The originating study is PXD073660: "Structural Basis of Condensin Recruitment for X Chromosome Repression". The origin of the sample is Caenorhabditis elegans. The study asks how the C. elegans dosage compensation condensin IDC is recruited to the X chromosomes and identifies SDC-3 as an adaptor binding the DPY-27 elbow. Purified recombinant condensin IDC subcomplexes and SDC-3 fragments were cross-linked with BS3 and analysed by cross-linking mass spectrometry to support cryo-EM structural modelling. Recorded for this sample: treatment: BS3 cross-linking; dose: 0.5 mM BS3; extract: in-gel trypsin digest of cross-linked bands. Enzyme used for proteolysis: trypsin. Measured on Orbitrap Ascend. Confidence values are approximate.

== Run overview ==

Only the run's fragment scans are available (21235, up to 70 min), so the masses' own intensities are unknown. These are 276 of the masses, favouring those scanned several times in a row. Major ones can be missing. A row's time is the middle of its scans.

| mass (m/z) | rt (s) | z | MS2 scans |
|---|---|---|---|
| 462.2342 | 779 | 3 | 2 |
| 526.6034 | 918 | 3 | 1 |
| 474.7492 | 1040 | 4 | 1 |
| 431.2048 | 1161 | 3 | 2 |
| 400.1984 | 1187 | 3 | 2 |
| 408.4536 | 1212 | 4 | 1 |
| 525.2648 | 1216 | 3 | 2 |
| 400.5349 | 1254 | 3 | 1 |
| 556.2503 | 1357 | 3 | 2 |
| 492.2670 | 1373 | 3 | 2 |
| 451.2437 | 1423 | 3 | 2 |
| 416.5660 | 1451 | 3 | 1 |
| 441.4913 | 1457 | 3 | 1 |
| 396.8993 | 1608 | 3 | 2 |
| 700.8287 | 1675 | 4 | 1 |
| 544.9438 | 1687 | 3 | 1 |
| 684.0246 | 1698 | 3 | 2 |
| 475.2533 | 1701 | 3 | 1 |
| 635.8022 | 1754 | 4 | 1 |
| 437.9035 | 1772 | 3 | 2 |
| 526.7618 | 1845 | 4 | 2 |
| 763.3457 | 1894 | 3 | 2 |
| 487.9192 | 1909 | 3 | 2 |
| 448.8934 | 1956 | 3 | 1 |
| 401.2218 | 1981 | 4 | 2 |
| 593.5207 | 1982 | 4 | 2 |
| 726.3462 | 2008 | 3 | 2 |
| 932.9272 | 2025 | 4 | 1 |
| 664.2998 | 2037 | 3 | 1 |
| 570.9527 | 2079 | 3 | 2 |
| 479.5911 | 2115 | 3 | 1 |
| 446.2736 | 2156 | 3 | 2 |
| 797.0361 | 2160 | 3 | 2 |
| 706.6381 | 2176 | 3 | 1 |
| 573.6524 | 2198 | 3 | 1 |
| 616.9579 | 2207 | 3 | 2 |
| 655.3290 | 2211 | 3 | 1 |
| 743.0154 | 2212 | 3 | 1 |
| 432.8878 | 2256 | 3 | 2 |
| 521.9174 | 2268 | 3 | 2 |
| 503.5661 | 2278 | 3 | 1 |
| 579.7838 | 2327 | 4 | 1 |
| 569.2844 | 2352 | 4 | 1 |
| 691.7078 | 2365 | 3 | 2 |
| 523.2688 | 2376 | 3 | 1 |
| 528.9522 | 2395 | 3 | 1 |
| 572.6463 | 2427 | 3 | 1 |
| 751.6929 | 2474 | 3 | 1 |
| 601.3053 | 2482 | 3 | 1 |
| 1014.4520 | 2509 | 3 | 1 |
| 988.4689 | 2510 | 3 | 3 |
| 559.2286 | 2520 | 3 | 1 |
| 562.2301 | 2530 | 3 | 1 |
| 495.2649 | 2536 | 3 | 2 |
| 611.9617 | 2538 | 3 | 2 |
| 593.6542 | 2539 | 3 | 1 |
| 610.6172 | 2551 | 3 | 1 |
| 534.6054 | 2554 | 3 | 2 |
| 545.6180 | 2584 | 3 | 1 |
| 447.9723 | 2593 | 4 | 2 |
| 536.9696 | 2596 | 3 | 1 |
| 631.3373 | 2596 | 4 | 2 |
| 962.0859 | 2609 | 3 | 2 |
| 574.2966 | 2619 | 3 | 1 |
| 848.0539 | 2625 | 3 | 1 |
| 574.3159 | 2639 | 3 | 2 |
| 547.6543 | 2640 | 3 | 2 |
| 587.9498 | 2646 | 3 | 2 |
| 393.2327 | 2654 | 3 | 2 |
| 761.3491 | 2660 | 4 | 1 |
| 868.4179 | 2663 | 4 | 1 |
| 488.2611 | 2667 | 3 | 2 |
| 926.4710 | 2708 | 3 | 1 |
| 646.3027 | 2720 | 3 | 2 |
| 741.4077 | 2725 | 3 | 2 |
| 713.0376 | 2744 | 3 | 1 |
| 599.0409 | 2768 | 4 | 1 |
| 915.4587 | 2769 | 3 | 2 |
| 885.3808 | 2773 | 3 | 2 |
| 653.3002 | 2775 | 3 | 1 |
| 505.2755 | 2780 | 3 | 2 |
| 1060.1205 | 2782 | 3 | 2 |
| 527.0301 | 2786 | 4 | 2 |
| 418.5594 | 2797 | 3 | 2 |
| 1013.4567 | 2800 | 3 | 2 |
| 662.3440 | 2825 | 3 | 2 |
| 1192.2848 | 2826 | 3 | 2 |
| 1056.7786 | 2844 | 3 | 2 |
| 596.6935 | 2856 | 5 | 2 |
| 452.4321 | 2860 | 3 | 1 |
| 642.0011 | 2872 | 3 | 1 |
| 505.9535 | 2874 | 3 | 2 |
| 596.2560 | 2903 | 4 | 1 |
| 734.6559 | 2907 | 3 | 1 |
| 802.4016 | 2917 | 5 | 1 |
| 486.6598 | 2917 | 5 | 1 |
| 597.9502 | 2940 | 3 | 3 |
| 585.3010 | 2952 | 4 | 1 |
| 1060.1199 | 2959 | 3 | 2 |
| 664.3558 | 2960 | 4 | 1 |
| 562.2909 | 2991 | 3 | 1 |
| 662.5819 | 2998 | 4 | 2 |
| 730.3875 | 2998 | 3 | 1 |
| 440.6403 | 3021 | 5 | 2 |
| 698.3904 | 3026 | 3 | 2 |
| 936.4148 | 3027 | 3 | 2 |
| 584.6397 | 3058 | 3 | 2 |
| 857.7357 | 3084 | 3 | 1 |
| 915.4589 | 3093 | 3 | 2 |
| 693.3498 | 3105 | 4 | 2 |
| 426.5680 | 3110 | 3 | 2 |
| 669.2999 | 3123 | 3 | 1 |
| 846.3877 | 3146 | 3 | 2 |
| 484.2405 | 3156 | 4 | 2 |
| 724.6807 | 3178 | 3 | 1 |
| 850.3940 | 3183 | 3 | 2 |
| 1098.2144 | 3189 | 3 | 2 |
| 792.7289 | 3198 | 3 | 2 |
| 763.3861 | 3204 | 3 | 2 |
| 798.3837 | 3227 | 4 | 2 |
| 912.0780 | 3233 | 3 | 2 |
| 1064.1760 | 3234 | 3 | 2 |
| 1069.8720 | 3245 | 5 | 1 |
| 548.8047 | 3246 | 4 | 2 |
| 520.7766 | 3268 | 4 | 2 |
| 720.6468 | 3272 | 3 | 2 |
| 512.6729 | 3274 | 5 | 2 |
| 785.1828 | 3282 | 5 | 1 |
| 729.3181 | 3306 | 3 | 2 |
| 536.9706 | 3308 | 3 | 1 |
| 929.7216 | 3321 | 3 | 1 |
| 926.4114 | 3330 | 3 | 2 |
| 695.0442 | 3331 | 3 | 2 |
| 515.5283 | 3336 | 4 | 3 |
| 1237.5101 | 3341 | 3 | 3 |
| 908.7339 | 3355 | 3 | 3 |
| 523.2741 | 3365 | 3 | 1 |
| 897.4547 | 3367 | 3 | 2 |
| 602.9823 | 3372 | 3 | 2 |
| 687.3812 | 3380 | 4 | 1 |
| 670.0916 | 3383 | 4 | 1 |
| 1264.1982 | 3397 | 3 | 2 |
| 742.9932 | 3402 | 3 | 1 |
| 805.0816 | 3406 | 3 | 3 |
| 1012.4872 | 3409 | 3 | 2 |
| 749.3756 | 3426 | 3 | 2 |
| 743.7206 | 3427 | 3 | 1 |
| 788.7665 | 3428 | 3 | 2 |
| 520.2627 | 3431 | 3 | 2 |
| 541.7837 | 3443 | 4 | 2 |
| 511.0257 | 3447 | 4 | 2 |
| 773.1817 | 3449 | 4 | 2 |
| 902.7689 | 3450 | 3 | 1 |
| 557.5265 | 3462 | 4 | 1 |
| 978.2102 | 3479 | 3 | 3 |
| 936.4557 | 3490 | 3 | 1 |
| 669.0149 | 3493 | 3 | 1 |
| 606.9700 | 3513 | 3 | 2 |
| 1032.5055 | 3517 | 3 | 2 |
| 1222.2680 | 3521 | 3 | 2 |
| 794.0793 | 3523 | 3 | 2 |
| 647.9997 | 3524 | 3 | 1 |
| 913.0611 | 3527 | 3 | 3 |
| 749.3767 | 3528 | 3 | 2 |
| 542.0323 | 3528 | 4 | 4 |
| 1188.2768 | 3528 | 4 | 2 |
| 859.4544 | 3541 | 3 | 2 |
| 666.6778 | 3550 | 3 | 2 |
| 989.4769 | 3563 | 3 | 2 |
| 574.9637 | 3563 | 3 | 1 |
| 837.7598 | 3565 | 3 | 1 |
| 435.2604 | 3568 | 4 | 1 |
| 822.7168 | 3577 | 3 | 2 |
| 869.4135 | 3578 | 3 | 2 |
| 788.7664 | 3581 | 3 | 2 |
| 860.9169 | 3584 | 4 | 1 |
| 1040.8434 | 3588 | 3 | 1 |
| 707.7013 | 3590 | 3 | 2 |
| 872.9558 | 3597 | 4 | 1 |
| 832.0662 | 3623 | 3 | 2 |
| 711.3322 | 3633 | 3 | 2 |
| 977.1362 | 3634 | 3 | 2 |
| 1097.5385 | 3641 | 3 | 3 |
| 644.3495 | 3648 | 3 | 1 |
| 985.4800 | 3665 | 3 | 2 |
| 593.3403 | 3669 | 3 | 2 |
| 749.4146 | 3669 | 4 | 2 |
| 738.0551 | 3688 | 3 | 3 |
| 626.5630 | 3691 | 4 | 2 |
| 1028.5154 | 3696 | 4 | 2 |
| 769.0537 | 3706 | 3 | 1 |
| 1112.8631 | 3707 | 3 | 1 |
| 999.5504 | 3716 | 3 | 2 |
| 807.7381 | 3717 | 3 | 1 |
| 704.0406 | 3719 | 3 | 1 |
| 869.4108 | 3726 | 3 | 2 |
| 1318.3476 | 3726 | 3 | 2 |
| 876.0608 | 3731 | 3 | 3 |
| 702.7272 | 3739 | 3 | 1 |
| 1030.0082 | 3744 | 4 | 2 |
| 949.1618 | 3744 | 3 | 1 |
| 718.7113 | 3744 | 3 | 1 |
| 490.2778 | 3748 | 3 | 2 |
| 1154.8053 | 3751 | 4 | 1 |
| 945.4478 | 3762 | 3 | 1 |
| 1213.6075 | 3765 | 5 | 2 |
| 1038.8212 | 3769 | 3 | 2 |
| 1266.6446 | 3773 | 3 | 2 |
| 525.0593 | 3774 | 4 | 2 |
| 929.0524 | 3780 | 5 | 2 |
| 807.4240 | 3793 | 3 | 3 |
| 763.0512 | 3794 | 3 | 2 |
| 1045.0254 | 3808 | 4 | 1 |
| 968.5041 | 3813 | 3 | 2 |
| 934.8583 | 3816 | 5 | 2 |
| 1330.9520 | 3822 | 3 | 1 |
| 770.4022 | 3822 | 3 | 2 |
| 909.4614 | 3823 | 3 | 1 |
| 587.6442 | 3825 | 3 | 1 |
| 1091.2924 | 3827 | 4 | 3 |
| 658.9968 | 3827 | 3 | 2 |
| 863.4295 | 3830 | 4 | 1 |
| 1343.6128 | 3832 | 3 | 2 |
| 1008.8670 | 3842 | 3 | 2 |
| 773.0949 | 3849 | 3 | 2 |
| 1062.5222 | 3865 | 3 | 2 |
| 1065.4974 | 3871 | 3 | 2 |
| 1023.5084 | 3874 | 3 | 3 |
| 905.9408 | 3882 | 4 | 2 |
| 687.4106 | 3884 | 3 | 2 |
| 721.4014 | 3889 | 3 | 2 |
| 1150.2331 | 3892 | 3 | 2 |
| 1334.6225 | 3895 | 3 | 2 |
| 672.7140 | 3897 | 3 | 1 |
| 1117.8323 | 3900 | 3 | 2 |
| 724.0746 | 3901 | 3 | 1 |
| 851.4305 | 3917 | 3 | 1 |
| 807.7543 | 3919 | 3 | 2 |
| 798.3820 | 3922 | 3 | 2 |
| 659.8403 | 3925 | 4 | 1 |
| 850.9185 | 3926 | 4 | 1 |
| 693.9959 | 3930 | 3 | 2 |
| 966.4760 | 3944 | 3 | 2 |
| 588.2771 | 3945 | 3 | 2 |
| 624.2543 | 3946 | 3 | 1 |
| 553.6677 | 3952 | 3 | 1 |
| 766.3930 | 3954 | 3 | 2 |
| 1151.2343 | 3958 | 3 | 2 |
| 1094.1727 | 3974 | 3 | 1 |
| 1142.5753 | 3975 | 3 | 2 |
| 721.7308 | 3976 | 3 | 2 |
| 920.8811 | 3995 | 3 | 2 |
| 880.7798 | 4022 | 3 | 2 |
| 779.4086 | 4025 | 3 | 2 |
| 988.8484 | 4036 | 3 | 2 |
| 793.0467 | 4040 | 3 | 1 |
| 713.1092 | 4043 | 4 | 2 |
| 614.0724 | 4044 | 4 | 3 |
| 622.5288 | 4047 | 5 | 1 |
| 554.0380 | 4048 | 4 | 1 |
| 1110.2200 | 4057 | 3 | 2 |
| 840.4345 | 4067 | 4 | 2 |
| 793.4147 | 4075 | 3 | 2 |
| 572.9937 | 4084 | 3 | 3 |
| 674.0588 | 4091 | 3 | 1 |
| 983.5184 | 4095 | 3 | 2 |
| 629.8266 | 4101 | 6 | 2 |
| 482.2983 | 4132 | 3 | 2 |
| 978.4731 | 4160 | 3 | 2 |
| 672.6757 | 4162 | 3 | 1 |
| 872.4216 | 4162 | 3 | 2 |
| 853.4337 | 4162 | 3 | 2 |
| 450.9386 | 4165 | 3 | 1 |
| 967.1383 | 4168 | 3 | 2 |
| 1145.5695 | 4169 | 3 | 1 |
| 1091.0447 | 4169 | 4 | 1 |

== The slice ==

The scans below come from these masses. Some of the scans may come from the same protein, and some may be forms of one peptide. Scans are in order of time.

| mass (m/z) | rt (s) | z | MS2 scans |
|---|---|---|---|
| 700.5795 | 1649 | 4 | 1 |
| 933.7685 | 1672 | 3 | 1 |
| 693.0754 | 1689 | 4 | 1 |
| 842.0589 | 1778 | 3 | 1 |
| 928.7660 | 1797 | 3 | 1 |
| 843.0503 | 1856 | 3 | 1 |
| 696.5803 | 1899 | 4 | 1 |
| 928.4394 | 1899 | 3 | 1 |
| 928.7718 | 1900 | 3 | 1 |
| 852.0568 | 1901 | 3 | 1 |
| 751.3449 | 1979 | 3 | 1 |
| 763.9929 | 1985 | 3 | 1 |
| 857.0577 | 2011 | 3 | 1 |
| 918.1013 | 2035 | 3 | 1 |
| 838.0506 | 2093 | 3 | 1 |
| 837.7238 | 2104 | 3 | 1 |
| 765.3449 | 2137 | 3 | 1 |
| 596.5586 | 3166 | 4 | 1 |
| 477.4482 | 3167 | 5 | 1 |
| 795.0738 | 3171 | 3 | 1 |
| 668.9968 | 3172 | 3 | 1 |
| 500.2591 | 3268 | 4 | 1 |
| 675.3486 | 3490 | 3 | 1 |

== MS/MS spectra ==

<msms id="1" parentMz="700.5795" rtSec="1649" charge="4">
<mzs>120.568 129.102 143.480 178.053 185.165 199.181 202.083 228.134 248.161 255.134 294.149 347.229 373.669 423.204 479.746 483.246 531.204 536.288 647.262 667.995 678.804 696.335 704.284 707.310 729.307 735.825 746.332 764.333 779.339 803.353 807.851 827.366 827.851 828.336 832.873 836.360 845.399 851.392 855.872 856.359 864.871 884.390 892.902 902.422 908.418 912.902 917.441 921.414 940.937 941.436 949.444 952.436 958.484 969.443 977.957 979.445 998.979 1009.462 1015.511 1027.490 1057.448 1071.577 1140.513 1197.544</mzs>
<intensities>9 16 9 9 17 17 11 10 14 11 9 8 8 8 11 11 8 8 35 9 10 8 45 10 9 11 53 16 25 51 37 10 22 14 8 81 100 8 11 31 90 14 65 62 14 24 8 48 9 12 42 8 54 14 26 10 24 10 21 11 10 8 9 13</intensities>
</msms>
Hits: {"SKDSNDVVILNSNSESTTGEE(+57.02)NKM(+15.99)K": "25%", "SKDSNDVVILNSNSESTTGE(+57.02)ENKM(+15.99)K": "25%", "SKDSNDVVILNSNSESTTGEENK(+57.02)M(+15.99)K": "20%"}
Too few site-determining ions to place the modification firmly.
Assignments for the leading candidate:
845.399: b8
864.871: y15(2+)
958.484: b9
746.332: b7
921.414: y16(2+)
807.851: y14(2+)
647.262: b6
856.359: y15-17(2+)
977.957: y17(2+)
912.902: y16-17(2+)
129.102: y1-18
764.333: y13(2+)
969.443: y17-17(2+)
908.418: y7
1197.544: y10
855.872: y15-18(2+)
479.746: b9(2+)
1027.490: y18(2+)
202.083: internal-SN
228.134: internal-LN
707.310: y12(2+)
1009.462: y8
294.149: y2
729.307: b7-17
832.873: y15-64(2+)
423.204: b8(2+)
1071.577: b10
373.669: b7(2+)
851.392: y6
536.288: y4

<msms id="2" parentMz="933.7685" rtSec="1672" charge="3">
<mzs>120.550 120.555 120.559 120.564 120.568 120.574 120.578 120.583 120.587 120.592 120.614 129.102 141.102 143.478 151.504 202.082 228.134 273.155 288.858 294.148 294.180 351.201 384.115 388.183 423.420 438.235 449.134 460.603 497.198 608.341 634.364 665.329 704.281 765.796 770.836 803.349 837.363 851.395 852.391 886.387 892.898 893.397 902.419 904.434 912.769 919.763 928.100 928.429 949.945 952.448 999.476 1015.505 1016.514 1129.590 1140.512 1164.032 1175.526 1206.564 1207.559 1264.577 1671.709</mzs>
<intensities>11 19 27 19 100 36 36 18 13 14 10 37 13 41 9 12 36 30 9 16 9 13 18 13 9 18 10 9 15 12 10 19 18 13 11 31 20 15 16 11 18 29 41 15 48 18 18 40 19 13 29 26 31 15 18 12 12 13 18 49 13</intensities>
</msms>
Hits: {"SK(+57.02)DSNDVVILNSNSESTTGEENKM(+15.99)K": "50%", "(+57.02)-SKDSNDVVILNSNSESTTGEENKM(+15.99)K": "20%"}
Too few site-determining ions to place the modification firmly.
Assignments for the leading candidate:
902.419: b8
928.429: precursor-17(3+) iso1
129.102: y1-18
1016.514: b9 iso1
803.349: b7
273.155: b2
893.397: y16(2+) iso1
1015.505: b9
665.329: y5
704.281: b6
928.100: precursor-17(3+)
892.898: y16(2+)
1140.512: y10
294.148: y2
851.395: y7
1206.564: y22(2+)
1671.709: y15
388.183: b3
952.448: y8

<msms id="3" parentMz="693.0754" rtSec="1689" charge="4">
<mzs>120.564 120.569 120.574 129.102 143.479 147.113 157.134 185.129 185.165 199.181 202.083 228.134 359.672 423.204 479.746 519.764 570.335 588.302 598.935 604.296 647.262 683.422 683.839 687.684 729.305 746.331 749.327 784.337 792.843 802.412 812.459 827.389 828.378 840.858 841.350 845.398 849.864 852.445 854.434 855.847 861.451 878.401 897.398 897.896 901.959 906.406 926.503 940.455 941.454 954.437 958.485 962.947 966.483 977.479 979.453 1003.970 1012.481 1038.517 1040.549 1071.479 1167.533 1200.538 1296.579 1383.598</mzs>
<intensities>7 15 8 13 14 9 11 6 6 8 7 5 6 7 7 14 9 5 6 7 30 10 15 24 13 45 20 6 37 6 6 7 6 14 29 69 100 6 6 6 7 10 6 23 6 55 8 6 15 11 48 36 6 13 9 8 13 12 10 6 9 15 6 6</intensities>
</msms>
Hits: unidentified

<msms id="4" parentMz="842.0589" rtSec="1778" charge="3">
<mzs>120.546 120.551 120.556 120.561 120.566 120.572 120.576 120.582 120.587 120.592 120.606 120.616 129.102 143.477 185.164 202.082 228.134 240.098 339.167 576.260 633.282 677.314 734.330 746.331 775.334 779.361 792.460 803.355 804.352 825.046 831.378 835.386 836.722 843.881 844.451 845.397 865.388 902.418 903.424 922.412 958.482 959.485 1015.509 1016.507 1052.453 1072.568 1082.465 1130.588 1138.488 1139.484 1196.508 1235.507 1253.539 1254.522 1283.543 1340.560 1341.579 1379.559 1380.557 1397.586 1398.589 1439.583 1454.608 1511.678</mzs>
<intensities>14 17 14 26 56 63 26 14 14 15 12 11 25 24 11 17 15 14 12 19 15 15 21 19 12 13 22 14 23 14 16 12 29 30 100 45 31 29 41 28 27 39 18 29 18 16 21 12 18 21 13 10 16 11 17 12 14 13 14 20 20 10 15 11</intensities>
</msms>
Hits: {"SKDSNDVVILNSNSESTTGEE(+57.02)NK": "20%", "SKDSNDVVILNSNSESTTGE(+57.02)ENK": "20%"}
Too few site-determining ions to place the modification firmly.
Assignments for the leading candidate:
845.397: b8
922.412: y8
958.482: b9
129.102: y1-18
734.330: y6
1139.484: y10 iso1
746.331: b7
576.260: y4
1138.488: y10
831.378: y15-18(2+)
633.282: y5
775.334: y14-17(2+)
835.386: y7
1235.507: y11-17

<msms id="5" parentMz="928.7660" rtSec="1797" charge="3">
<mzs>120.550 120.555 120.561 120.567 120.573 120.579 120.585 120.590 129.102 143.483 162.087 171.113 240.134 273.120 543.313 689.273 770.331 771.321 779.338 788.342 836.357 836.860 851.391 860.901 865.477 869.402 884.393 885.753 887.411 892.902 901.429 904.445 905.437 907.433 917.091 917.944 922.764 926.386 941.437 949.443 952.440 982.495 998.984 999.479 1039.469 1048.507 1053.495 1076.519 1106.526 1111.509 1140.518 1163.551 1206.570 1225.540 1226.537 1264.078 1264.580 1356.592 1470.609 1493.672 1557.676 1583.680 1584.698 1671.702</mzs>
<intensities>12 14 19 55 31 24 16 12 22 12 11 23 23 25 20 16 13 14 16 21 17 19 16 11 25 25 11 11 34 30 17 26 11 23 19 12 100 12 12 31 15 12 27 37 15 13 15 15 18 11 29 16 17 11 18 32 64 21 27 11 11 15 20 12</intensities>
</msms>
Hits: {"(+42.01)-SKDSNDVVILNSNSESTTGEENKM(+15.99)K": "85%"}
Assignments:
922.764: precursor-18(3+)
1264.580: y23(2+) iso1
999.479: y18(2+) iso1
887.411: b8
1264.078: y23(2+)
949.443: y17(2+)
892.902: y16(2+)
1140.518: y10
998.984: y18(2+)
869.402: b8-18
907.433: precursor-64(3+)
240.134: b2-18
129.102: y1-18
1356.592: y12
788.342: b7
836.860: y15(2+) iso1
1206.570: y22(2+)
836.357: y15(2+)
689.273: b6
779.338: y14(2+)
851.391: y7
952.440: y8
1053.495: y9
1076.519: y10-64
771.321: b7-17
770.331: b7-18
1048.507: y19(2+)
1671.702: y15
885.753: y24(3+)
1557.676: y14
860.901: y16-64(2+)
884.393: y16-17(2+)
1493.672: y14-64

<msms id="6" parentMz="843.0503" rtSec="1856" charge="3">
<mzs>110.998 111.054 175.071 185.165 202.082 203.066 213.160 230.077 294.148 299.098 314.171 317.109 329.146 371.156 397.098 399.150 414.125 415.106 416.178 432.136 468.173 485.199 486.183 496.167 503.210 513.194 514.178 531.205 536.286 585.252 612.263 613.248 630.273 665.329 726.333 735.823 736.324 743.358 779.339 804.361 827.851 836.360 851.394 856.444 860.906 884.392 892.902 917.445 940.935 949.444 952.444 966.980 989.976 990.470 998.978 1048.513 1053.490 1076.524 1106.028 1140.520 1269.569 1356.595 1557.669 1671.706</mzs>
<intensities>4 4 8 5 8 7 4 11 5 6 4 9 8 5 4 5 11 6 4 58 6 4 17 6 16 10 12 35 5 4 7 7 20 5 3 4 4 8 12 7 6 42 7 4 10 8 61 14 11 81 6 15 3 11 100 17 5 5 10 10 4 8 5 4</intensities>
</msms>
Compared with scan 5, this peptide measures about 257.15 Da lighter. Recurring here: scan 5's y14, y14(2+), y15, y15(2+), y16(2+), y17(2+), y18(2+) and y19(2+). Moved by the same mass: that scan's b6 to 432.136 (b4 here), b7 to 531.205 (b5 here), b8 to 630.273 (b6 here).
Hits: {"DSNDVVILNSNSESTTGEENKM(+15.99)K": "99%"}
Assignments:
998.978: y18(2+)
949.444: y17(2+)
892.902: y16(2+)
432.136: b4
836.360: y15(2+)
531.205: b5
630.273: b6
1048.513: y19(2+)
503.210: a5
966.980: y18-64(2+)
917.445: y17-64(2+)
779.339: y14(2+)
514.178: b5-17
990.470: y18-17(2+)
230.077: internal-ND
940.935: y17-17(2+)
414.125: b4-18
1106.028: y20(2+)
1140.520: y10
513.194: b5-18
860.906: y16-64(2+)
317.109: b3
329.146: internal-NDV
884.392: y16-17(2+)
1356.595: y12
743.358: b7
202.082: internal-SN
175.071: a2
851.394: y7
203.066: b2
804.361: y15-64(2+)
612.263: b6-18
613.248: b6-17
952.444: y8
415.106: b4-17
827.851: y15-17(2+)
299.098: b3-18
536.286: y4
185.165: internal-VI-28
1053.490: y9
294.148: y2
665.329: y5
1076.524: y10-64
1557.669: y14
1269.569: y11
213.160: internal-VI
314.171: internal-DVV
856.444: b8
736.324: y13(2+) iso1
416.178: internal-SNDV
735.823: y13(2+)
1671.706: y15
726.333: b7-17
989.976: y18-18(2+)

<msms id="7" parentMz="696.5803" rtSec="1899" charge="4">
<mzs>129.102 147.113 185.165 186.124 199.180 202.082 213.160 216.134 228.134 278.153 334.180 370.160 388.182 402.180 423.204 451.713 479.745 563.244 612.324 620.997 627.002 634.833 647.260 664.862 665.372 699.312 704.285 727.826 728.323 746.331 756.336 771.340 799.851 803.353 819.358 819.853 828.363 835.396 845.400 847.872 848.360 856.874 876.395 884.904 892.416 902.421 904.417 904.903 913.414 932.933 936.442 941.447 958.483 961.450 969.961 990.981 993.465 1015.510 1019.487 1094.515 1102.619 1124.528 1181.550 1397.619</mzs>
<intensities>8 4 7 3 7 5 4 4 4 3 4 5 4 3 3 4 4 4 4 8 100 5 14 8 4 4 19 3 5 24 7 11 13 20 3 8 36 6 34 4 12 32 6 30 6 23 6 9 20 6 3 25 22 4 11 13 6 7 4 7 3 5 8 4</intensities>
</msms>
Hits: {"SKDSNDVVILNSNSESTTGEENK(+57.02)MK": "40%", "SKDSNDVVILNSNSESTTGEE(+57.02)NKMK": "15%", "SKDSNDVVILNSNSESTTGE(+57.02)ENKMK": "15%"}
Too few site-determining ions to place the modification firmly.
Assignments for the leading candidate:
845.400: b8
856.874: y15(2+)
746.331: b7
958.483: b9
913.414: y16(2+)
647.260: b6
799.851: y14(2+)
848.360: y15-17(2+)
969.961: y17(2+)
904.903: y16-17(2+)
129.102: y1-18
1181.550: y10
185.165: internal-VI-28
756.336: y13(2+)
1094.515: y9
892.416: y7
904.417: y16-18(2+)
993.465: y8
835.396: y6
202.082: internal-SN
728.323: b7-18
847.872: y15-18(2+)
479.745: b9(2+)
961.450: y17-17(2+)
213.160: internal-VI
1019.487: y18(2+)
228.134: internal-LN
699.312: y12(2+)
1397.619: y12
216.134: b2
147.113: y1
278.153: y2
423.204: b8(2+)

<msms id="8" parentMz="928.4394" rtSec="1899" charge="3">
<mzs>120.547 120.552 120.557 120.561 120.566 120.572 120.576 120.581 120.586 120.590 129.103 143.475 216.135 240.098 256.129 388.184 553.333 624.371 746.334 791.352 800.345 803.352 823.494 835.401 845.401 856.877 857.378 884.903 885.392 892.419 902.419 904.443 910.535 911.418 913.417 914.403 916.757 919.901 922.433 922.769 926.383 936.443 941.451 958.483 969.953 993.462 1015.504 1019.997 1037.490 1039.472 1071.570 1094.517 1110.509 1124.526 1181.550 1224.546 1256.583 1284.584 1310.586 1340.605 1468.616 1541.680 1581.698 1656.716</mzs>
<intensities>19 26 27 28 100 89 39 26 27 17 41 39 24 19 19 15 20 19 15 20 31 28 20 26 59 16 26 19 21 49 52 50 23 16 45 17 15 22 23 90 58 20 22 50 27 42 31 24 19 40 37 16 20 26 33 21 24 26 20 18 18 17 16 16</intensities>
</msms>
Hits: {"SKDSNDVVILNSNSESTTGEENK(+57.02)MK": "35%", "SKDSNDVVILNSNSESTTGEE(+57.02)NKMK": "15%", "SKDSNDVVILNSNSESTTGE(+57.02)ENKMK": "15%", "SKDSNDVVILNSNSESTTGEENKM(+57.02)K": "5%"}
Too few site-determining ions to place the modification firmly.
Assignments for the leading candidate:
922.769: precursor-17(3+)
845.401: b8
958.483: b9
892.419: y7
913.417: y16(2+)
993.462: y8
129.103: y1-18
1039.472: b20(2+)
1071.570: b10
1181.550: y10
969.953: y17(2+)
1284.584: y23(2+)
857.378: y15(2+) iso1
835.401: y6
216.135: b2
922.433: precursor-18(3+)
941.451: b9-17
1310.586: y11
1094.517: y9
856.877: y15(2+)
746.334: b7

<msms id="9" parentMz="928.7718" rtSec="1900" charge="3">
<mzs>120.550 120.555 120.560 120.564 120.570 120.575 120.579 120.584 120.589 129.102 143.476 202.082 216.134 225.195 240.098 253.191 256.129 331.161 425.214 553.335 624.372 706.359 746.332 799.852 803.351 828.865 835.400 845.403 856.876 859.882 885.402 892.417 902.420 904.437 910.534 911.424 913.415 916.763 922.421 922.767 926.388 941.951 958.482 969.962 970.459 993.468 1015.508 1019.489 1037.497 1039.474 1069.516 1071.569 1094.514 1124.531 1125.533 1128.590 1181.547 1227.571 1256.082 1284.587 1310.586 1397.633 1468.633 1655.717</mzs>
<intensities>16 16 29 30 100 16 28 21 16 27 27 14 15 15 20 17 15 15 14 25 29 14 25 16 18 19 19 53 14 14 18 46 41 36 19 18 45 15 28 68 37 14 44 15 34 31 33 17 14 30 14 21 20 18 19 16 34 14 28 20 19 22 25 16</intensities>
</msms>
Hits: unidentified

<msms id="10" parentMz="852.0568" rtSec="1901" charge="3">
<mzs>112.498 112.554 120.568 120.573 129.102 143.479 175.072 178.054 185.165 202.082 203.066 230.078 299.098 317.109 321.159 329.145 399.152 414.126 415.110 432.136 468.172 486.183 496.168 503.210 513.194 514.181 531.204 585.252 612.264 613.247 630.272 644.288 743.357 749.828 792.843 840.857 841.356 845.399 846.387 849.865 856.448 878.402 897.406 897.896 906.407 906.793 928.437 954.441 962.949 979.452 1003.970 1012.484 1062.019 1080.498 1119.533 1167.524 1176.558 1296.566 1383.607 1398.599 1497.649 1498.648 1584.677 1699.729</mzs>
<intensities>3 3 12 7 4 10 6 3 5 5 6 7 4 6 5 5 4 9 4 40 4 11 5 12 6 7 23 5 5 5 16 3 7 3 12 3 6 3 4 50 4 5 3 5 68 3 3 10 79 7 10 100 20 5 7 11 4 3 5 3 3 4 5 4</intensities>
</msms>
Hits: unidentified

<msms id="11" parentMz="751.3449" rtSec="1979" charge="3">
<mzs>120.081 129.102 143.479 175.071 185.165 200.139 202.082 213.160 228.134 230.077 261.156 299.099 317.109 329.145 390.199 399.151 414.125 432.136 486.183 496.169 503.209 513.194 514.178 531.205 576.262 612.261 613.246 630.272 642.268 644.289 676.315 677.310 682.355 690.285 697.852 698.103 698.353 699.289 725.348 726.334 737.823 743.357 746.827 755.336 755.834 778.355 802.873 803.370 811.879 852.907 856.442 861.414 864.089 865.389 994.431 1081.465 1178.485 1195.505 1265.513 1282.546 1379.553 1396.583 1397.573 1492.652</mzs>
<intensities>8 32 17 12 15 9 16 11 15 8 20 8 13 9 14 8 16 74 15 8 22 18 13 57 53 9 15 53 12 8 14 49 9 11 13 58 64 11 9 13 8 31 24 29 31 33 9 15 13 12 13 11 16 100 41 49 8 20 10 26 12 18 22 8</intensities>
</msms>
Against scan 6, the neutral mass is about 275.12 Da lighter. The peaks in common include that scan's b3, b4, b5, b6, b7 and b8. Moved by the same mass: that scan's y9 to 778.355 (y7 here), y10 to 865.389 (y8 here), y11 to 994.431 (y9 here), y12 to 1081.465 (y10 here), y14 to 1282.546 (y12 here).
Hits: {"DSNDVVILNSNSESTTGEENK": "99%"}
Assignments:
865.389: y8
432.136: b4
531.205: b5
630.272: b6
576.262: y5
677.310: y6
1081.465: y10
994.431: y9
778.355: y7
129.102: y1-18
755.834: y14(2+) iso1
743.357: b7
755.336: y14(2+)
1282.546: y12
746.827: y14-17(2+)
503.209: a5
1195.505: y11
261.156: y2
1396.583: y13
513.194: b5-18
414.125: b4-18
202.082: internal-SN
613.246: b6-17
803.370: y15-17(2+)
185.165: internal-VI-28
228.134: internal-LN
390.199: y3
514.178: b5-17
726.334: b7-17
317.109: b3
856.442: b8
811.879: y15(2+)
175.071: a2
1379.553: y13-17
852.907: y16-17(2+)
861.414: y16(2+)
690.285: y13-17(2+)
213.160: internal-VI
1265.513: y12-17
725.348: b7-18
200.139: internal-LN-28
802.873: y15-18(2+)
612.261: b6-18
329.145: internal-NDV
1492.652: y14-17
1178.485: y11-17
299.099: b3-18
230.077: internal-ND

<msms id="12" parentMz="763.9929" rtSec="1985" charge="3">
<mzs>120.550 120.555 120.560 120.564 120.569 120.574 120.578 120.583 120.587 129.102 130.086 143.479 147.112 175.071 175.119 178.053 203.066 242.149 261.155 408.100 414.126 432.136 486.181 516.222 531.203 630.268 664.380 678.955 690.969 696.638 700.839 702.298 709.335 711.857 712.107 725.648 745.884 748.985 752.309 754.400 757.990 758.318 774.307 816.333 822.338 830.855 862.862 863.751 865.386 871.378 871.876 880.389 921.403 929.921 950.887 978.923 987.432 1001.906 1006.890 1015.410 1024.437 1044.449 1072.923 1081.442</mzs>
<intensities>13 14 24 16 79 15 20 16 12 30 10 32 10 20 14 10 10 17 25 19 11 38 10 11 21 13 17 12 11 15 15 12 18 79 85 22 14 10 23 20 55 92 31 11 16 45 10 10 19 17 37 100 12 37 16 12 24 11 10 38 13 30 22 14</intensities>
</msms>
Hits: {"DSNDVVILNSNSESTTGEENK with a calcium ion in place of two protons (+37.947 Da) (unlocalised)": "40%"}
Assignments:
880.389: y16(2+)
758.318: precursor-17(3+)
757.990: precursor-18(3+)
830.855: y15(2+)
432.136: b4
929.921: y17(2+)
871.876: y16-17(2+)
774.307: y14(2+)
129.102: y1-18
1044.449: y19(2+)
261.155: y2
987.432: y18(2+)
725.648: y20(3+)
531.203: b5
175.071: a2
865.386: y8
871.378: y16-18(2+)
822.338: y15-17(2+)
696.638: y19(3+)
630.268: b6
978.923: y18-17(2+)
921.403: y17-17(2+)
414.126: b4-18
130.086: y1-17
203.066: b2
147.112: y1

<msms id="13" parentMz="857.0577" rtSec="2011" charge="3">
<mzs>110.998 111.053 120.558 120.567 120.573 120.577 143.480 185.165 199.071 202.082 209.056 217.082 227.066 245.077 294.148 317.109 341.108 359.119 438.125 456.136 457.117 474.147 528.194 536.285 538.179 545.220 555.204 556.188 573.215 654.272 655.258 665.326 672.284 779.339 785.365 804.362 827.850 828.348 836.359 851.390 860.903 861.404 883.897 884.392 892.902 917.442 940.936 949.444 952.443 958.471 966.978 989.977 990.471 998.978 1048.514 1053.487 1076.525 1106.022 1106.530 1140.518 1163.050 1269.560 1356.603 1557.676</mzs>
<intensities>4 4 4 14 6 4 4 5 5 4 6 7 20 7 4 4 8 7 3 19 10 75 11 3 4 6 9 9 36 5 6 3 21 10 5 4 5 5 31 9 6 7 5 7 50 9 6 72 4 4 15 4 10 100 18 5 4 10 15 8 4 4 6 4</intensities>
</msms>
Hits: {"(+42.01)-DSNDVVILNSNSESTTGEENKM(+15.99)K": "45%"}
Assignments:
998.978: y18(2+)
474.147: b4
949.444: y17(2+)
892.902: y16(2+)
573.215: b5
836.359: y15(2+)
672.284: b6
227.066: b2-18
456.136: b4-18
1048.514: y19(2+)
1106.530: y20(2+) iso1
966.978: y18-64(2+)
457.117: b4-17
990.471: y18-17(2+)
1106.022: y20(2+)
779.339: y14(2+)
556.188: b5-17
917.442: y17-64(2+)
555.204: b5-18
851.390: y7
1140.518: y10
341.108: b3-18
861.404: y16-64(2+) iso1
217.082: a2
884.392: y16-17(2+)
245.077: b2
359.119: b3
545.220: a5
860.903: y16-64(2+)
940.936: y17-17(2+)
1356.603: y12
655.258: b6-17
828.348: y15-17(2+) iso1
785.365: b7
883.897: y16-18(2+)
827.850: y15-17(2+)
1053.487: y9
654.272: b6-18
1557.676: y14
952.443: y8
804.362: y15-64(2+)
294.148: y2
1269.560: y11
1076.525: y10-64
1163.050: y21(2+)
202.082: internal-SN
317.109: internal-SND
989.977: y18-18(2+)
536.285: y4
665.326: y5

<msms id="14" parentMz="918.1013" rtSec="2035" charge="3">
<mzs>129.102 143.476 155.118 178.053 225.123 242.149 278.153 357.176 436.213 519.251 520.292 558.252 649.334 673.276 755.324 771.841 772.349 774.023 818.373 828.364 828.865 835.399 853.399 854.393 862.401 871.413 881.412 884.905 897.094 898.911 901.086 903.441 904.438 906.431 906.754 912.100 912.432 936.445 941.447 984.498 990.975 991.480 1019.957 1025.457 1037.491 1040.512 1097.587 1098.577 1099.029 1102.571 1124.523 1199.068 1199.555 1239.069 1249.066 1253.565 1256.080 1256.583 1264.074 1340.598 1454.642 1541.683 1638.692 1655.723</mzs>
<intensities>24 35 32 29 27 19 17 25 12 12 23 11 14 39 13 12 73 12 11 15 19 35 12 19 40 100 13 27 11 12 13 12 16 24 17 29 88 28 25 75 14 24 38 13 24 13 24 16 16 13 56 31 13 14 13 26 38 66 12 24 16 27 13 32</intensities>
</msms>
Hits: {"(+26.02)-SKDSNDVVILNSNSESTTGEENKMK": "85%"}
Assignments:
871.413: b8
912.432: precursor-17(3+)
984.498: b9
772.349: b7
1256.583: y23(2+) iso1
1124.523: y10
673.276: b6
1256.080: y23(2+)
835.399: y7
1655.723: y15
912.100: precursor-18(3+)
936.445: y8
884.905: y16(2+)
225.123: b2-17
1541.683: y14
1253.565: y11
357.176: b3
941.447: y17(2+)
129.102: y1-18
991.480: y18(2+) iso1
1340.598: y12
1037.491: y9
1097.587: b10
520.292: y4
242.149: b2
828.865: y15(2+) iso1
854.393: b8-17
278.153: y2
1454.642: y13
828.364: y15(2+)
990.975: y18(2+)
649.334: y5
755.324: b7-17
1040.512: y19(2+)
1638.692: y15-17
853.399: b8-18
436.213: b8(2+)
519.251: y9(2+)
558.252: b5
818.373: y7-17

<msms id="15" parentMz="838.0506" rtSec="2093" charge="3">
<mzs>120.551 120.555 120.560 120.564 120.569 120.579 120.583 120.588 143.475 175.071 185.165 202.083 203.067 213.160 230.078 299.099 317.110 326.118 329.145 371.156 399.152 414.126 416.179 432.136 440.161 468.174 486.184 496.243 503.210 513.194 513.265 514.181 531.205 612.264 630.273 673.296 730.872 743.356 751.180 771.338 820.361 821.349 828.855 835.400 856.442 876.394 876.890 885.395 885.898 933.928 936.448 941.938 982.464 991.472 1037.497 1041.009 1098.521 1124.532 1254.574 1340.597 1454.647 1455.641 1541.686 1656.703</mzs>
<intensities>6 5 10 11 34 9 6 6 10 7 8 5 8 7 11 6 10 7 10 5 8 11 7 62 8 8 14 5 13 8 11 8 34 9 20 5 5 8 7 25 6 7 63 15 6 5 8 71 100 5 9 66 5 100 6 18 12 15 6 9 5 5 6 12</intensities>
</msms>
Relative to scan 6, this peptide measures about 15.00 Da lighter. Shared peaks include scan 6's b2, b3, b4, b5, b6, b7 and b8. Shifted by that mass, divided by the ion's charge: scan 6's y15 to 1656.703, y15(2+) to 828.855, y16(2+) to 885.395, y17(2+) to 941.938, y18(2+) to 991.472.
Hits: {"DSNDVVILN(+0.98)SNSESTTGEENKMK": "98%"}
Assignments:
885.898: y16(2+) iso1
991.472: y18(2+)
885.395: y16(2+)
941.938: y17(2+)
828.855: y15(2+)
432.136: b4
531.205: b5
771.338: y14(2+)
630.273: b6
1041.009: y19(2+)
835.400: y7
1124.532: y10
503.210: a5
1656.703: y15
1098.521: y20(2+)
414.126: b4-18
230.078: internal-ND
317.110: b3
329.145: internal-NDV
936.448: y8
1340.597: y12
612.264: b6-18
743.356: b7
185.165: internal-VI-28
203.067: b2
876.890: y16-17(2+)
513.194: b5-18
514.181: b5-17
175.071: a2
213.160: internal-VI
416.179: internal-SNDV
1541.686: y14
1037.497: y9
299.099: b3-18
856.442: b8
876.394: y16-18(2+)
1455.641: y13 iso1
982.464: y18-18(2+)
202.083: internal-SN
1454.647: y13

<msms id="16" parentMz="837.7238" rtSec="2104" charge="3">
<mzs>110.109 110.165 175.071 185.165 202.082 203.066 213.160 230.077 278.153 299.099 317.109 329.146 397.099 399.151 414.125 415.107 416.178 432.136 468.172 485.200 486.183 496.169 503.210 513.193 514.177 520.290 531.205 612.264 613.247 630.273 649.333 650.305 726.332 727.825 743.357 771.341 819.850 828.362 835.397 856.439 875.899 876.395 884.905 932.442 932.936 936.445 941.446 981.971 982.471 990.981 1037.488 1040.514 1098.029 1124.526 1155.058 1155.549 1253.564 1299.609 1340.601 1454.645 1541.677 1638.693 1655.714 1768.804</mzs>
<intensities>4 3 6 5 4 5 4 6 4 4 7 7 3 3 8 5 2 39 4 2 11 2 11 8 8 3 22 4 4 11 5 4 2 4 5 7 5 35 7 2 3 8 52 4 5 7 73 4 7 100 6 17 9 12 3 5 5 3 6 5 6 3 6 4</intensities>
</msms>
Against scan 15, the neutral mass is about 0.98 Da lighter. The peaks in common include that scan's y7, y8, y9, y10, y12, y13, y14 and y14(2+). Shifted by that mass, divided by the ion's charge: that scan's y15 to 1655.714, y15(2+) to 828.362, y16(2+) to 884.905, y17(2+) to 941.446, y18(2+) to 990.981.
Hits: {"DSNDVVILNSNSESTTGEENKMK": "99%"}
Assignments:
990.981: y18(2+)
941.446: y17(2+)
884.905: y16(2+)
432.136: b4
828.362: y15(2+)
531.205: b5
1040.514: y19(2+)
1124.526: y10
503.210: a5
630.273: b6
1098.029: y20(2+)
414.125: b4-18
514.177: b5-17
513.193: b5-18
876.395: y16-17(2+)
771.341: y14(2+)
835.397: y7
317.109: b3
936.445: y8
982.471: y18-17(2+)
329.146: internal-NDV
175.071: a2
1340.601: y12
1037.488: y9
1655.714: y15
230.077: internal-ND
1541.677: y14
185.165: internal-VI-28
1454.645: y13
932.936: y17-17(2+)
203.066: b2
743.357: b7
819.850: y15-17(2+)
649.333: y5
1253.564: y11
415.107: b4-17
202.082: internal-SN
612.264: b6-18
299.099: b3-18
613.247: b6-17
278.153: y2
932.442: y17-18(2+)
213.160: internal-VI
1768.804: y16
727.825: y13(2+)
981.971: y18-18(2+)
875.899: y16-18(2+)
1155.058: y21(2+)
520.290: y4
1638.693: y15-17
726.332: b7-17
416.178: internal-SNDV
856.439: b8

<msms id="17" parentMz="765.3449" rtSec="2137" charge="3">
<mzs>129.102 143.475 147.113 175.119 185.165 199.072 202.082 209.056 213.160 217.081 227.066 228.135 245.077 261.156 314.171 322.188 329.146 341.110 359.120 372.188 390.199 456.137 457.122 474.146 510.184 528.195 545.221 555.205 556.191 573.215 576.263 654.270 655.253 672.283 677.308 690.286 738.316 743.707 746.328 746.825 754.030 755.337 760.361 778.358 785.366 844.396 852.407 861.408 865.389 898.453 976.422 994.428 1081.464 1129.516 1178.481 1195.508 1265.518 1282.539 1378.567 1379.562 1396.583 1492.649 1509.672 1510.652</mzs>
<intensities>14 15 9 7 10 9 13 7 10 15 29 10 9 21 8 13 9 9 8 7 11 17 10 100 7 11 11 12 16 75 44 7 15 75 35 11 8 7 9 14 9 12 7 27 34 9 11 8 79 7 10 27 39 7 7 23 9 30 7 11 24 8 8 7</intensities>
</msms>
Hits: {"(+42.01)-DSNDVVILNSNSESTTGEENK": "35%"}
Assignments:
474.146: b4
865.389: y8
672.283: b6
573.215: b5
576.263: y5
1081.464: y10
677.308: y6
785.366: b7
1282.539: y12
227.066: b2-18
994.428: y9
778.358: y7
1396.583: y13
1195.508: y11
261.156: y2
456.137: b4-18
556.191: b5-17
217.081: a2
655.253: b6-17
129.102: y1-18
746.825: y14-17(2+)
202.082: internal-SN
755.337: y14(2+)
555.205: b5-18
1379.562: y13-17
390.199: y3
852.407: y16-18(2+)
545.221: a5
690.286: y13-17(2+)
457.122: b4-17
976.422: y9-18
185.165: internal-VI-28
228.135: internal-LN
213.160: internal-VI
329.146: internal-NDV
746.328: y14-18(2+)
341.110: b3-18
1265.518: y12-17
147.113: y1
245.077: b2
314.171: internal-DVV
1492.649: y14-17
1509.672: y14
359.120: b3
861.408: y16(2+)
898.453: b8
1178.481: y11-17
372.188: y3-18
1378.567: y13-18
654.270: b6-18

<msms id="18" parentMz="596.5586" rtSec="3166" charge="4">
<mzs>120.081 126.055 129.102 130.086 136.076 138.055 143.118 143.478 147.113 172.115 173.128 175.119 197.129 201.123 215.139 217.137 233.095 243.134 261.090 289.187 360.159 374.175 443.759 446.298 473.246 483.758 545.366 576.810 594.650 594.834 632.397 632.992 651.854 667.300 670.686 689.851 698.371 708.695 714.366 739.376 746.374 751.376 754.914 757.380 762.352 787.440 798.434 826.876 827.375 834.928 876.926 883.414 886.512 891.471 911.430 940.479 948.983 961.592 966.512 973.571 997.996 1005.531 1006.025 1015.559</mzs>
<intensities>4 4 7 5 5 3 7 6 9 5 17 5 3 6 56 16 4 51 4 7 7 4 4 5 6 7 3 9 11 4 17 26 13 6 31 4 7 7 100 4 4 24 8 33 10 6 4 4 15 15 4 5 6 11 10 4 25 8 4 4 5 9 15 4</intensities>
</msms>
Hits: {"IEMLDLC(+57.02)LKDHEVNIRDAAK": "99%"}
Assignments:
714.366: y18(3+)
215.139: a2
243.134: b2
757.380: y19(3+)
670.686: y17(3+)
632.992: y16(3+)
948.983: y16(2+)
1006.025: y17(2+) iso1
834.928: y14(2+)
594.650: y15(3+)
891.471: y15(2+)
147.113: y1
1005.531: y17(2+)
576.810: y10(2+)
754.914: y13(2+)
129.102: y1-18
698.371: y12(2+)
360.159: internal-MLD
289.187: y3
201.123: y2-17
886.512: y8
787.440: y7
473.246: internal-MLDL
130.086: y1-17
233.095: internal-EM-28
443.759: y8(2+)
374.175: b3
746.374: b19(3+)
261.090: internal-EM
1015.559: y9
689.851: y12-17(2+)
940.479: y16-17(2+)

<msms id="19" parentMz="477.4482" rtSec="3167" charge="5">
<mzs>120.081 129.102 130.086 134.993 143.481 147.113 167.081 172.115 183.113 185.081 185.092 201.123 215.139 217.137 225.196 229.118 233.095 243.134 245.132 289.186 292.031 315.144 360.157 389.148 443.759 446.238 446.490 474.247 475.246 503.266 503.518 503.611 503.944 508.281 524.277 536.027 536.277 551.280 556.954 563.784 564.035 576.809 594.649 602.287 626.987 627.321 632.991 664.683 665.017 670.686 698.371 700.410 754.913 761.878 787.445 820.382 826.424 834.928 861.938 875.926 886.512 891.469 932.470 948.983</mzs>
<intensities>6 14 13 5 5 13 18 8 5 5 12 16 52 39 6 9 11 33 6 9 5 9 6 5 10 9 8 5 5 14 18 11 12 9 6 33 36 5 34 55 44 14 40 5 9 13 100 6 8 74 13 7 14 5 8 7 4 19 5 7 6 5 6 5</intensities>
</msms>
Same neutral mass as scan 18, at another charge and at about the same time. Recurring here: scan 18's y12(2+), y13(2+), y14(2+), y15(2+), y15(3+), y16(2+), y16(3+) and y17(3+).
Hits: {"IEMLDLC(+57.02)LKDHEVNIRDAAK": "99%"}
Assignments:
632.991: y16(3+)
670.686: y17(3+)
215.139: a2
594.649: y15(3+)
217.137: internal-ML-28
556.954: y14(3+)
243.134: b2
834.928: y14(2+)
201.123: y2-17
129.102: y1-18
576.809: y10(2+)
754.913: y13(2+)
698.371: y12(2+)
147.113: y1
130.086: y1-17
503.944: y13(3+) iso1
503.611: y13(3+)
443.759: y8(2+)
229.118: internal-LD
508.281: y9(2+)
289.186: y3
787.445: y7
360.157: internal-MLD
886.512: y8
245.132: internal-ML
948.983: y16(2+)
602.287: b5
389.148: internal-DLC(+57.02)
891.469: y15(2+)

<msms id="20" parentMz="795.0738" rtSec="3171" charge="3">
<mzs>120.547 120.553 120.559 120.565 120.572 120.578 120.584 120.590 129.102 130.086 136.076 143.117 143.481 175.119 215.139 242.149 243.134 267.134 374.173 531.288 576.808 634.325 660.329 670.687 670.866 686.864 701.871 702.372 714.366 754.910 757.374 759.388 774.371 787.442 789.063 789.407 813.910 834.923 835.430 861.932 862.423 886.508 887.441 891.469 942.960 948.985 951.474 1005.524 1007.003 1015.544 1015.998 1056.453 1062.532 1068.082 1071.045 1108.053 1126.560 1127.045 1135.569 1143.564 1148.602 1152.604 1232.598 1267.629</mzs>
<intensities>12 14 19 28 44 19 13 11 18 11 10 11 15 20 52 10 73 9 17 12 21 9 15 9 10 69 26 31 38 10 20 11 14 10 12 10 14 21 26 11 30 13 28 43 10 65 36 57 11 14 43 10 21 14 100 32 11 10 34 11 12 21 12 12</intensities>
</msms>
The same neutral mass as scan 19, in a different charge state and at about the same time. The peaks in common include scan 19's y7, y8, y10(2+), y13(2+), y14(2+), y15(2+), y16(2+) and y17(3+).
Hits: {"IEMLDLC(+57.02)LKDHEVNIRDAAK": "99%"}
Assignments:
1071.045: y18(2+)
243.134: b2
948.985: y16(2+)
1005.524: y17(2+)
215.139: a2
891.469: y15(2+)
714.366: y18(3+)
1135.569: y19(2+)
835.430: y14(2+) iso1
576.808: y10(2+)
834.923: y14(2+)
1062.532: y18-17(2+)
1152.604: y10
757.374: y19(3+)
129.102: y1-18
374.173: b3
1015.544: y9
886.508: y8
789.063: precursor-18(3+)
1267.629: y11
130.086: y1-17
1126.560: y19-18(2+)
754.910: y13(2+)
1127.045: y19-17(2+)
787.442: y7
670.687: y17(3+)
634.325: y11(2+)

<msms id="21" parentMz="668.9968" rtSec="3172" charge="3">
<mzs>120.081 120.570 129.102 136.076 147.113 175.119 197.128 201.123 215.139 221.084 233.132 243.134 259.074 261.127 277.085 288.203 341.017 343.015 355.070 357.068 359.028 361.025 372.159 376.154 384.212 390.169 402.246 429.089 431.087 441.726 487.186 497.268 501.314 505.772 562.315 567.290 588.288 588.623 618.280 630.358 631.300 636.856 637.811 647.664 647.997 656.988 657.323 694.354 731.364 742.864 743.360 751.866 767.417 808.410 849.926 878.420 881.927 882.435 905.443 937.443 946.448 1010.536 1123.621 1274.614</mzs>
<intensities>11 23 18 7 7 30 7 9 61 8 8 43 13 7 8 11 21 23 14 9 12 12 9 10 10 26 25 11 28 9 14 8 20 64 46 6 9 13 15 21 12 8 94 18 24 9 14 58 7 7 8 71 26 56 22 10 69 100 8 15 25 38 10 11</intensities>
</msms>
Against scan 20, this peptide measures about 378.23 Da lighter. Shared peaks include that scan's b2. Shifted by that mass, divided by the ion's charge: that scan's y18(2+) to 881.927 (y14(2+) here), y18(3+) to 588.288 (y14(3+) here), y19(2+) to 946.448 (y15(2+) here), y19(3+) to 631.300 (y15(3+) here).
Hits: {"IEM(+15.99)LDLC(+47.98)LKDHEVNIR": "90%"}
Assignments:
882.435: y7
637.811: y10(2+)
751.866: y12(2+)
881.927: y14(2+)
505.772: y8(2+)
215.139: a2
694.354: y11(2+)
808.410: y13(2+)
562.315: y9(2+)
243.134: b2
1010.536: y8
175.119: y1
390.169: b3
767.417: y6
946.448: y15(2+)
402.246: y3
647.997: precursor-64(3+) iso1
849.926: y14-64(2+)
630.358: y5
501.314: y4
647.664: precursor-64(3+)
937.443: y15-18(2+)
618.280: b5
259.074: internal-EM(+15.99)-18
588.623: y14(3+) iso1
631.300: y15(3+)
1274.614: y10
288.203: y2
376.154: internal-M(+15.99)LD
1123.621: y9
384.212: y6(2+)
588.288: y14(3+)
441.726: y7(2+)
372.159: b3-18
743.360: y12-17(2+)
277.085: internal-EM(+15.99)
233.132: internal-M(+15.99)L-28
261.127: internal-M(+15.99)L
731.364: b6
742.864: y12-18(2+)

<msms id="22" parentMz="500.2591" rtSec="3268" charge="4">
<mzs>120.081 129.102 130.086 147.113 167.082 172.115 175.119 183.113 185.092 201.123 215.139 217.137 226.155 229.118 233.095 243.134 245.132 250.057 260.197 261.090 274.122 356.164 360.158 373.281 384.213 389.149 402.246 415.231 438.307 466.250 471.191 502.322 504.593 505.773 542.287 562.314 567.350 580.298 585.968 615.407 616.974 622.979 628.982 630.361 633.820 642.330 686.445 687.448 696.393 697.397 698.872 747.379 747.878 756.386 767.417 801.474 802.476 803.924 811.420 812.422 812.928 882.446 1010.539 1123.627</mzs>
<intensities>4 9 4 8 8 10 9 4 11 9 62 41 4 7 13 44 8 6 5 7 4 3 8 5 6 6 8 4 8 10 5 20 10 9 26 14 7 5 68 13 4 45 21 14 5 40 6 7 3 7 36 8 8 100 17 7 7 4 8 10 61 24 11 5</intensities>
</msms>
Against scan 20, the neutral mass is about 385.19 Da lighter. The peaks in common include scan 20's b2. Shifted by that mass, divided by the ion's charge: scan 20's y7 to 402.246 (y3 here), y9 to 630.361 (y5 here), y10 to 767.417 (y6 here), y10(2+) to 384.213 (y6(2+) here), y11 to 882.446 (y7 here).
Hits: {"IEMLDLC(+57.02)LKDHEVNIR": "99%"}
Assignments:
756.386: y12(2+)
585.968: y14(3+)
215.139: a2
812.928: y13(2+)
243.134: b2
217.137: internal-ML-28
642.330: y10(2+)
698.872: y11(2+)
542.287: y13(3+)
882.446: y7
628.982: y15(3+)
767.417: y6
630.361: y5
562.314: y9(2+)
233.095: internal-EM-28
1010.539: y8
466.250: y11(3+)
504.593: y12(3+)
505.773: y8(2+)
175.119: y1
201.123: internal-LD-28
747.878: y12-17(2+)
360.158: internal-MLD
245.132: internal-ML
402.246: y3
747.379: y12-18(2+)
261.090: internal-EM
229.118: internal-LD
384.213: y6(2+)
389.149: internal-DLC(+57.02)
1123.627: y9
633.820: y10-17(2+)
274.122: internal-LC(+57.02)
803.924: y13-18(2+)
356.164: b3-18

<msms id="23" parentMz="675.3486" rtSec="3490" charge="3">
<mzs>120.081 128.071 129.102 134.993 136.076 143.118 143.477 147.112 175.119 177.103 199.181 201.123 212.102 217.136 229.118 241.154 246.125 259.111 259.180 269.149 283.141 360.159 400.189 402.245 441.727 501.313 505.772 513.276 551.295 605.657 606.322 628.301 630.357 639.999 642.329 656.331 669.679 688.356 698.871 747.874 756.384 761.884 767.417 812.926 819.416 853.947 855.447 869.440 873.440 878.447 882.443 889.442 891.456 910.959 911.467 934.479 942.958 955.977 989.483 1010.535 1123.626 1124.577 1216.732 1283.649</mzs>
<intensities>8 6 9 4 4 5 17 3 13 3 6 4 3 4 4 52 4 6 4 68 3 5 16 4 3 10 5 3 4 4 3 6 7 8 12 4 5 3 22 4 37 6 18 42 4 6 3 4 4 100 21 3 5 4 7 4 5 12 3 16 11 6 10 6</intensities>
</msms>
Against scan 22, this peptide measures about 26.02 Da heavier. Shared peaks include that scan's y7, y8, y8(2+), y9, y10(2+), y11(2+), y12(2+) and y13(2+). Moved by the same mass: scan 22's b2 to 269.149.
Hits: {"(+26.02)-IEMLDLC(+57.02)LKDHEVNIR": "75%"}
Assignments:
878.447: y14(2+)
269.149: b2
241.154: a2
812.926: y13(2+)
756.384: y12(2+)
698.871: y11(2+)
882.443: y7
767.417: y6
1010.535: y8
400.189: b3
175.119: y1
642.329: y10(2+)
1123.626: y9
501.313: y4
630.357: y5
628.301: b5
1124.577: b9-18
1283.649: y10
505.772: y8(2+)
360.159: internal-MLD
869.440: y14-18(2+)
229.118: internal-LD
402.245: y3
201.123: internal-LD-28
747.874: y12-17(2+)
513.276: b4
441.727: y7(2+)

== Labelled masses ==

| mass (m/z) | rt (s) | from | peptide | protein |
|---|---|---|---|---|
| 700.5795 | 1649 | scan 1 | SKDSNDVVILNSNSESTTGEE(+57.02)NKM(+15.99)K (only a guess) | capg-1, if the peptide is right |
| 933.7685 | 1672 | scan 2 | SK(+57.02)DSNDVVILNSNSESTTGEENKM(+15.99)K (uncertain) | capg-1, if the peptide is right |
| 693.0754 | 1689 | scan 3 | no label | - |
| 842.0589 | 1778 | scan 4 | SKDSNDVVILNSNSESTTGEE(+57.02)NK (only a guess) | capg-1, if the peptide is right |
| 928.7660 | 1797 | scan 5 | (+42.01)-SKDSNDVVILNSNSESTTGEENKM(+15.99)K | capg-1 |
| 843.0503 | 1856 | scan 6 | DSNDVVILNSNSESTTGEENKM(+15.99)K | capg-1 |
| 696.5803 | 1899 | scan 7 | SKDSNDVVILNSNSESTTGEENK(+57.02)MK (only a guess) | capg-1, if the peptide is right |
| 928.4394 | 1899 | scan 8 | SKDSNDVVILNSNSESTTGEENK(+57.02)MK (only a guess) | capg-1, if the peptide is right |
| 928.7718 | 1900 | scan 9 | no label | - |
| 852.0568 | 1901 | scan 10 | no label | - |
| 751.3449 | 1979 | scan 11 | DSNDVVILNSNSESTTGEENK | capg-1 |
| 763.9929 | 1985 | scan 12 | DSNDVVILNSNSESTTGEENK with a calcium ion in place of two protons (+37.947 Da) (unlocalised) (only a guess) | capg-1, if the peptide is right |
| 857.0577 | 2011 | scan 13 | (+42.01)-DSNDVVILNSNSESTTGEENKM(+15.99)K (only a guess) | capg-1, if the peptide is right |
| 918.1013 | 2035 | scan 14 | (+26.02)-SKDSNDVVILNSNSESTTGEENKMK | capg-1 |
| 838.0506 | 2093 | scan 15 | DSNDVVILN(+0.98)SNSESTTGEENKMK | capg-1 |
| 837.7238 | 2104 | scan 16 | DSNDVVILNSNSESTTGEENKMK | capg-1 |
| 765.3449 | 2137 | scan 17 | (+42.01)-DSNDVVILNSNSESTTGEENK (only a guess) | capg-1, if the peptide is right |
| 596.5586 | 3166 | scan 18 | IEMLDLC(+57.02)LKDHEVNIRDAAK | capg-1 |
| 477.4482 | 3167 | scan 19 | IEMLDLC(+57.02)LKDHEVNIRDAAK | capg-1 |
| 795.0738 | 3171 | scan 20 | IEMLDLC(+57.02)LKDHEVNIRDAAK | capg-1 |
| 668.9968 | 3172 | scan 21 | IEM(+15.99)LDLC(+47.98)LKDHEVNIR | capg-1 |
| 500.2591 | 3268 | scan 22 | IEMLDLC(+57.02)LKDHEVNIR | capg-1 |
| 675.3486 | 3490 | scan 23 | (+26.02)-IEMLDLC(+57.02)LKDHEVNIR (uncertain) | capg-1, if the peptide is right |

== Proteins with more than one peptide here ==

- Scans 5, 6, 11, 14, 15, 16, 18, 19, 20, 21 and 22: 5 peptides of Condensin complex subunit capg-1 (capg-1, G5EFJ4). These scans cover residues 341-360 and 380-404 of its 1153 residues. Scans 1, 2, 4, 7, 8, 12, 13, 17 and 23 may belong here too.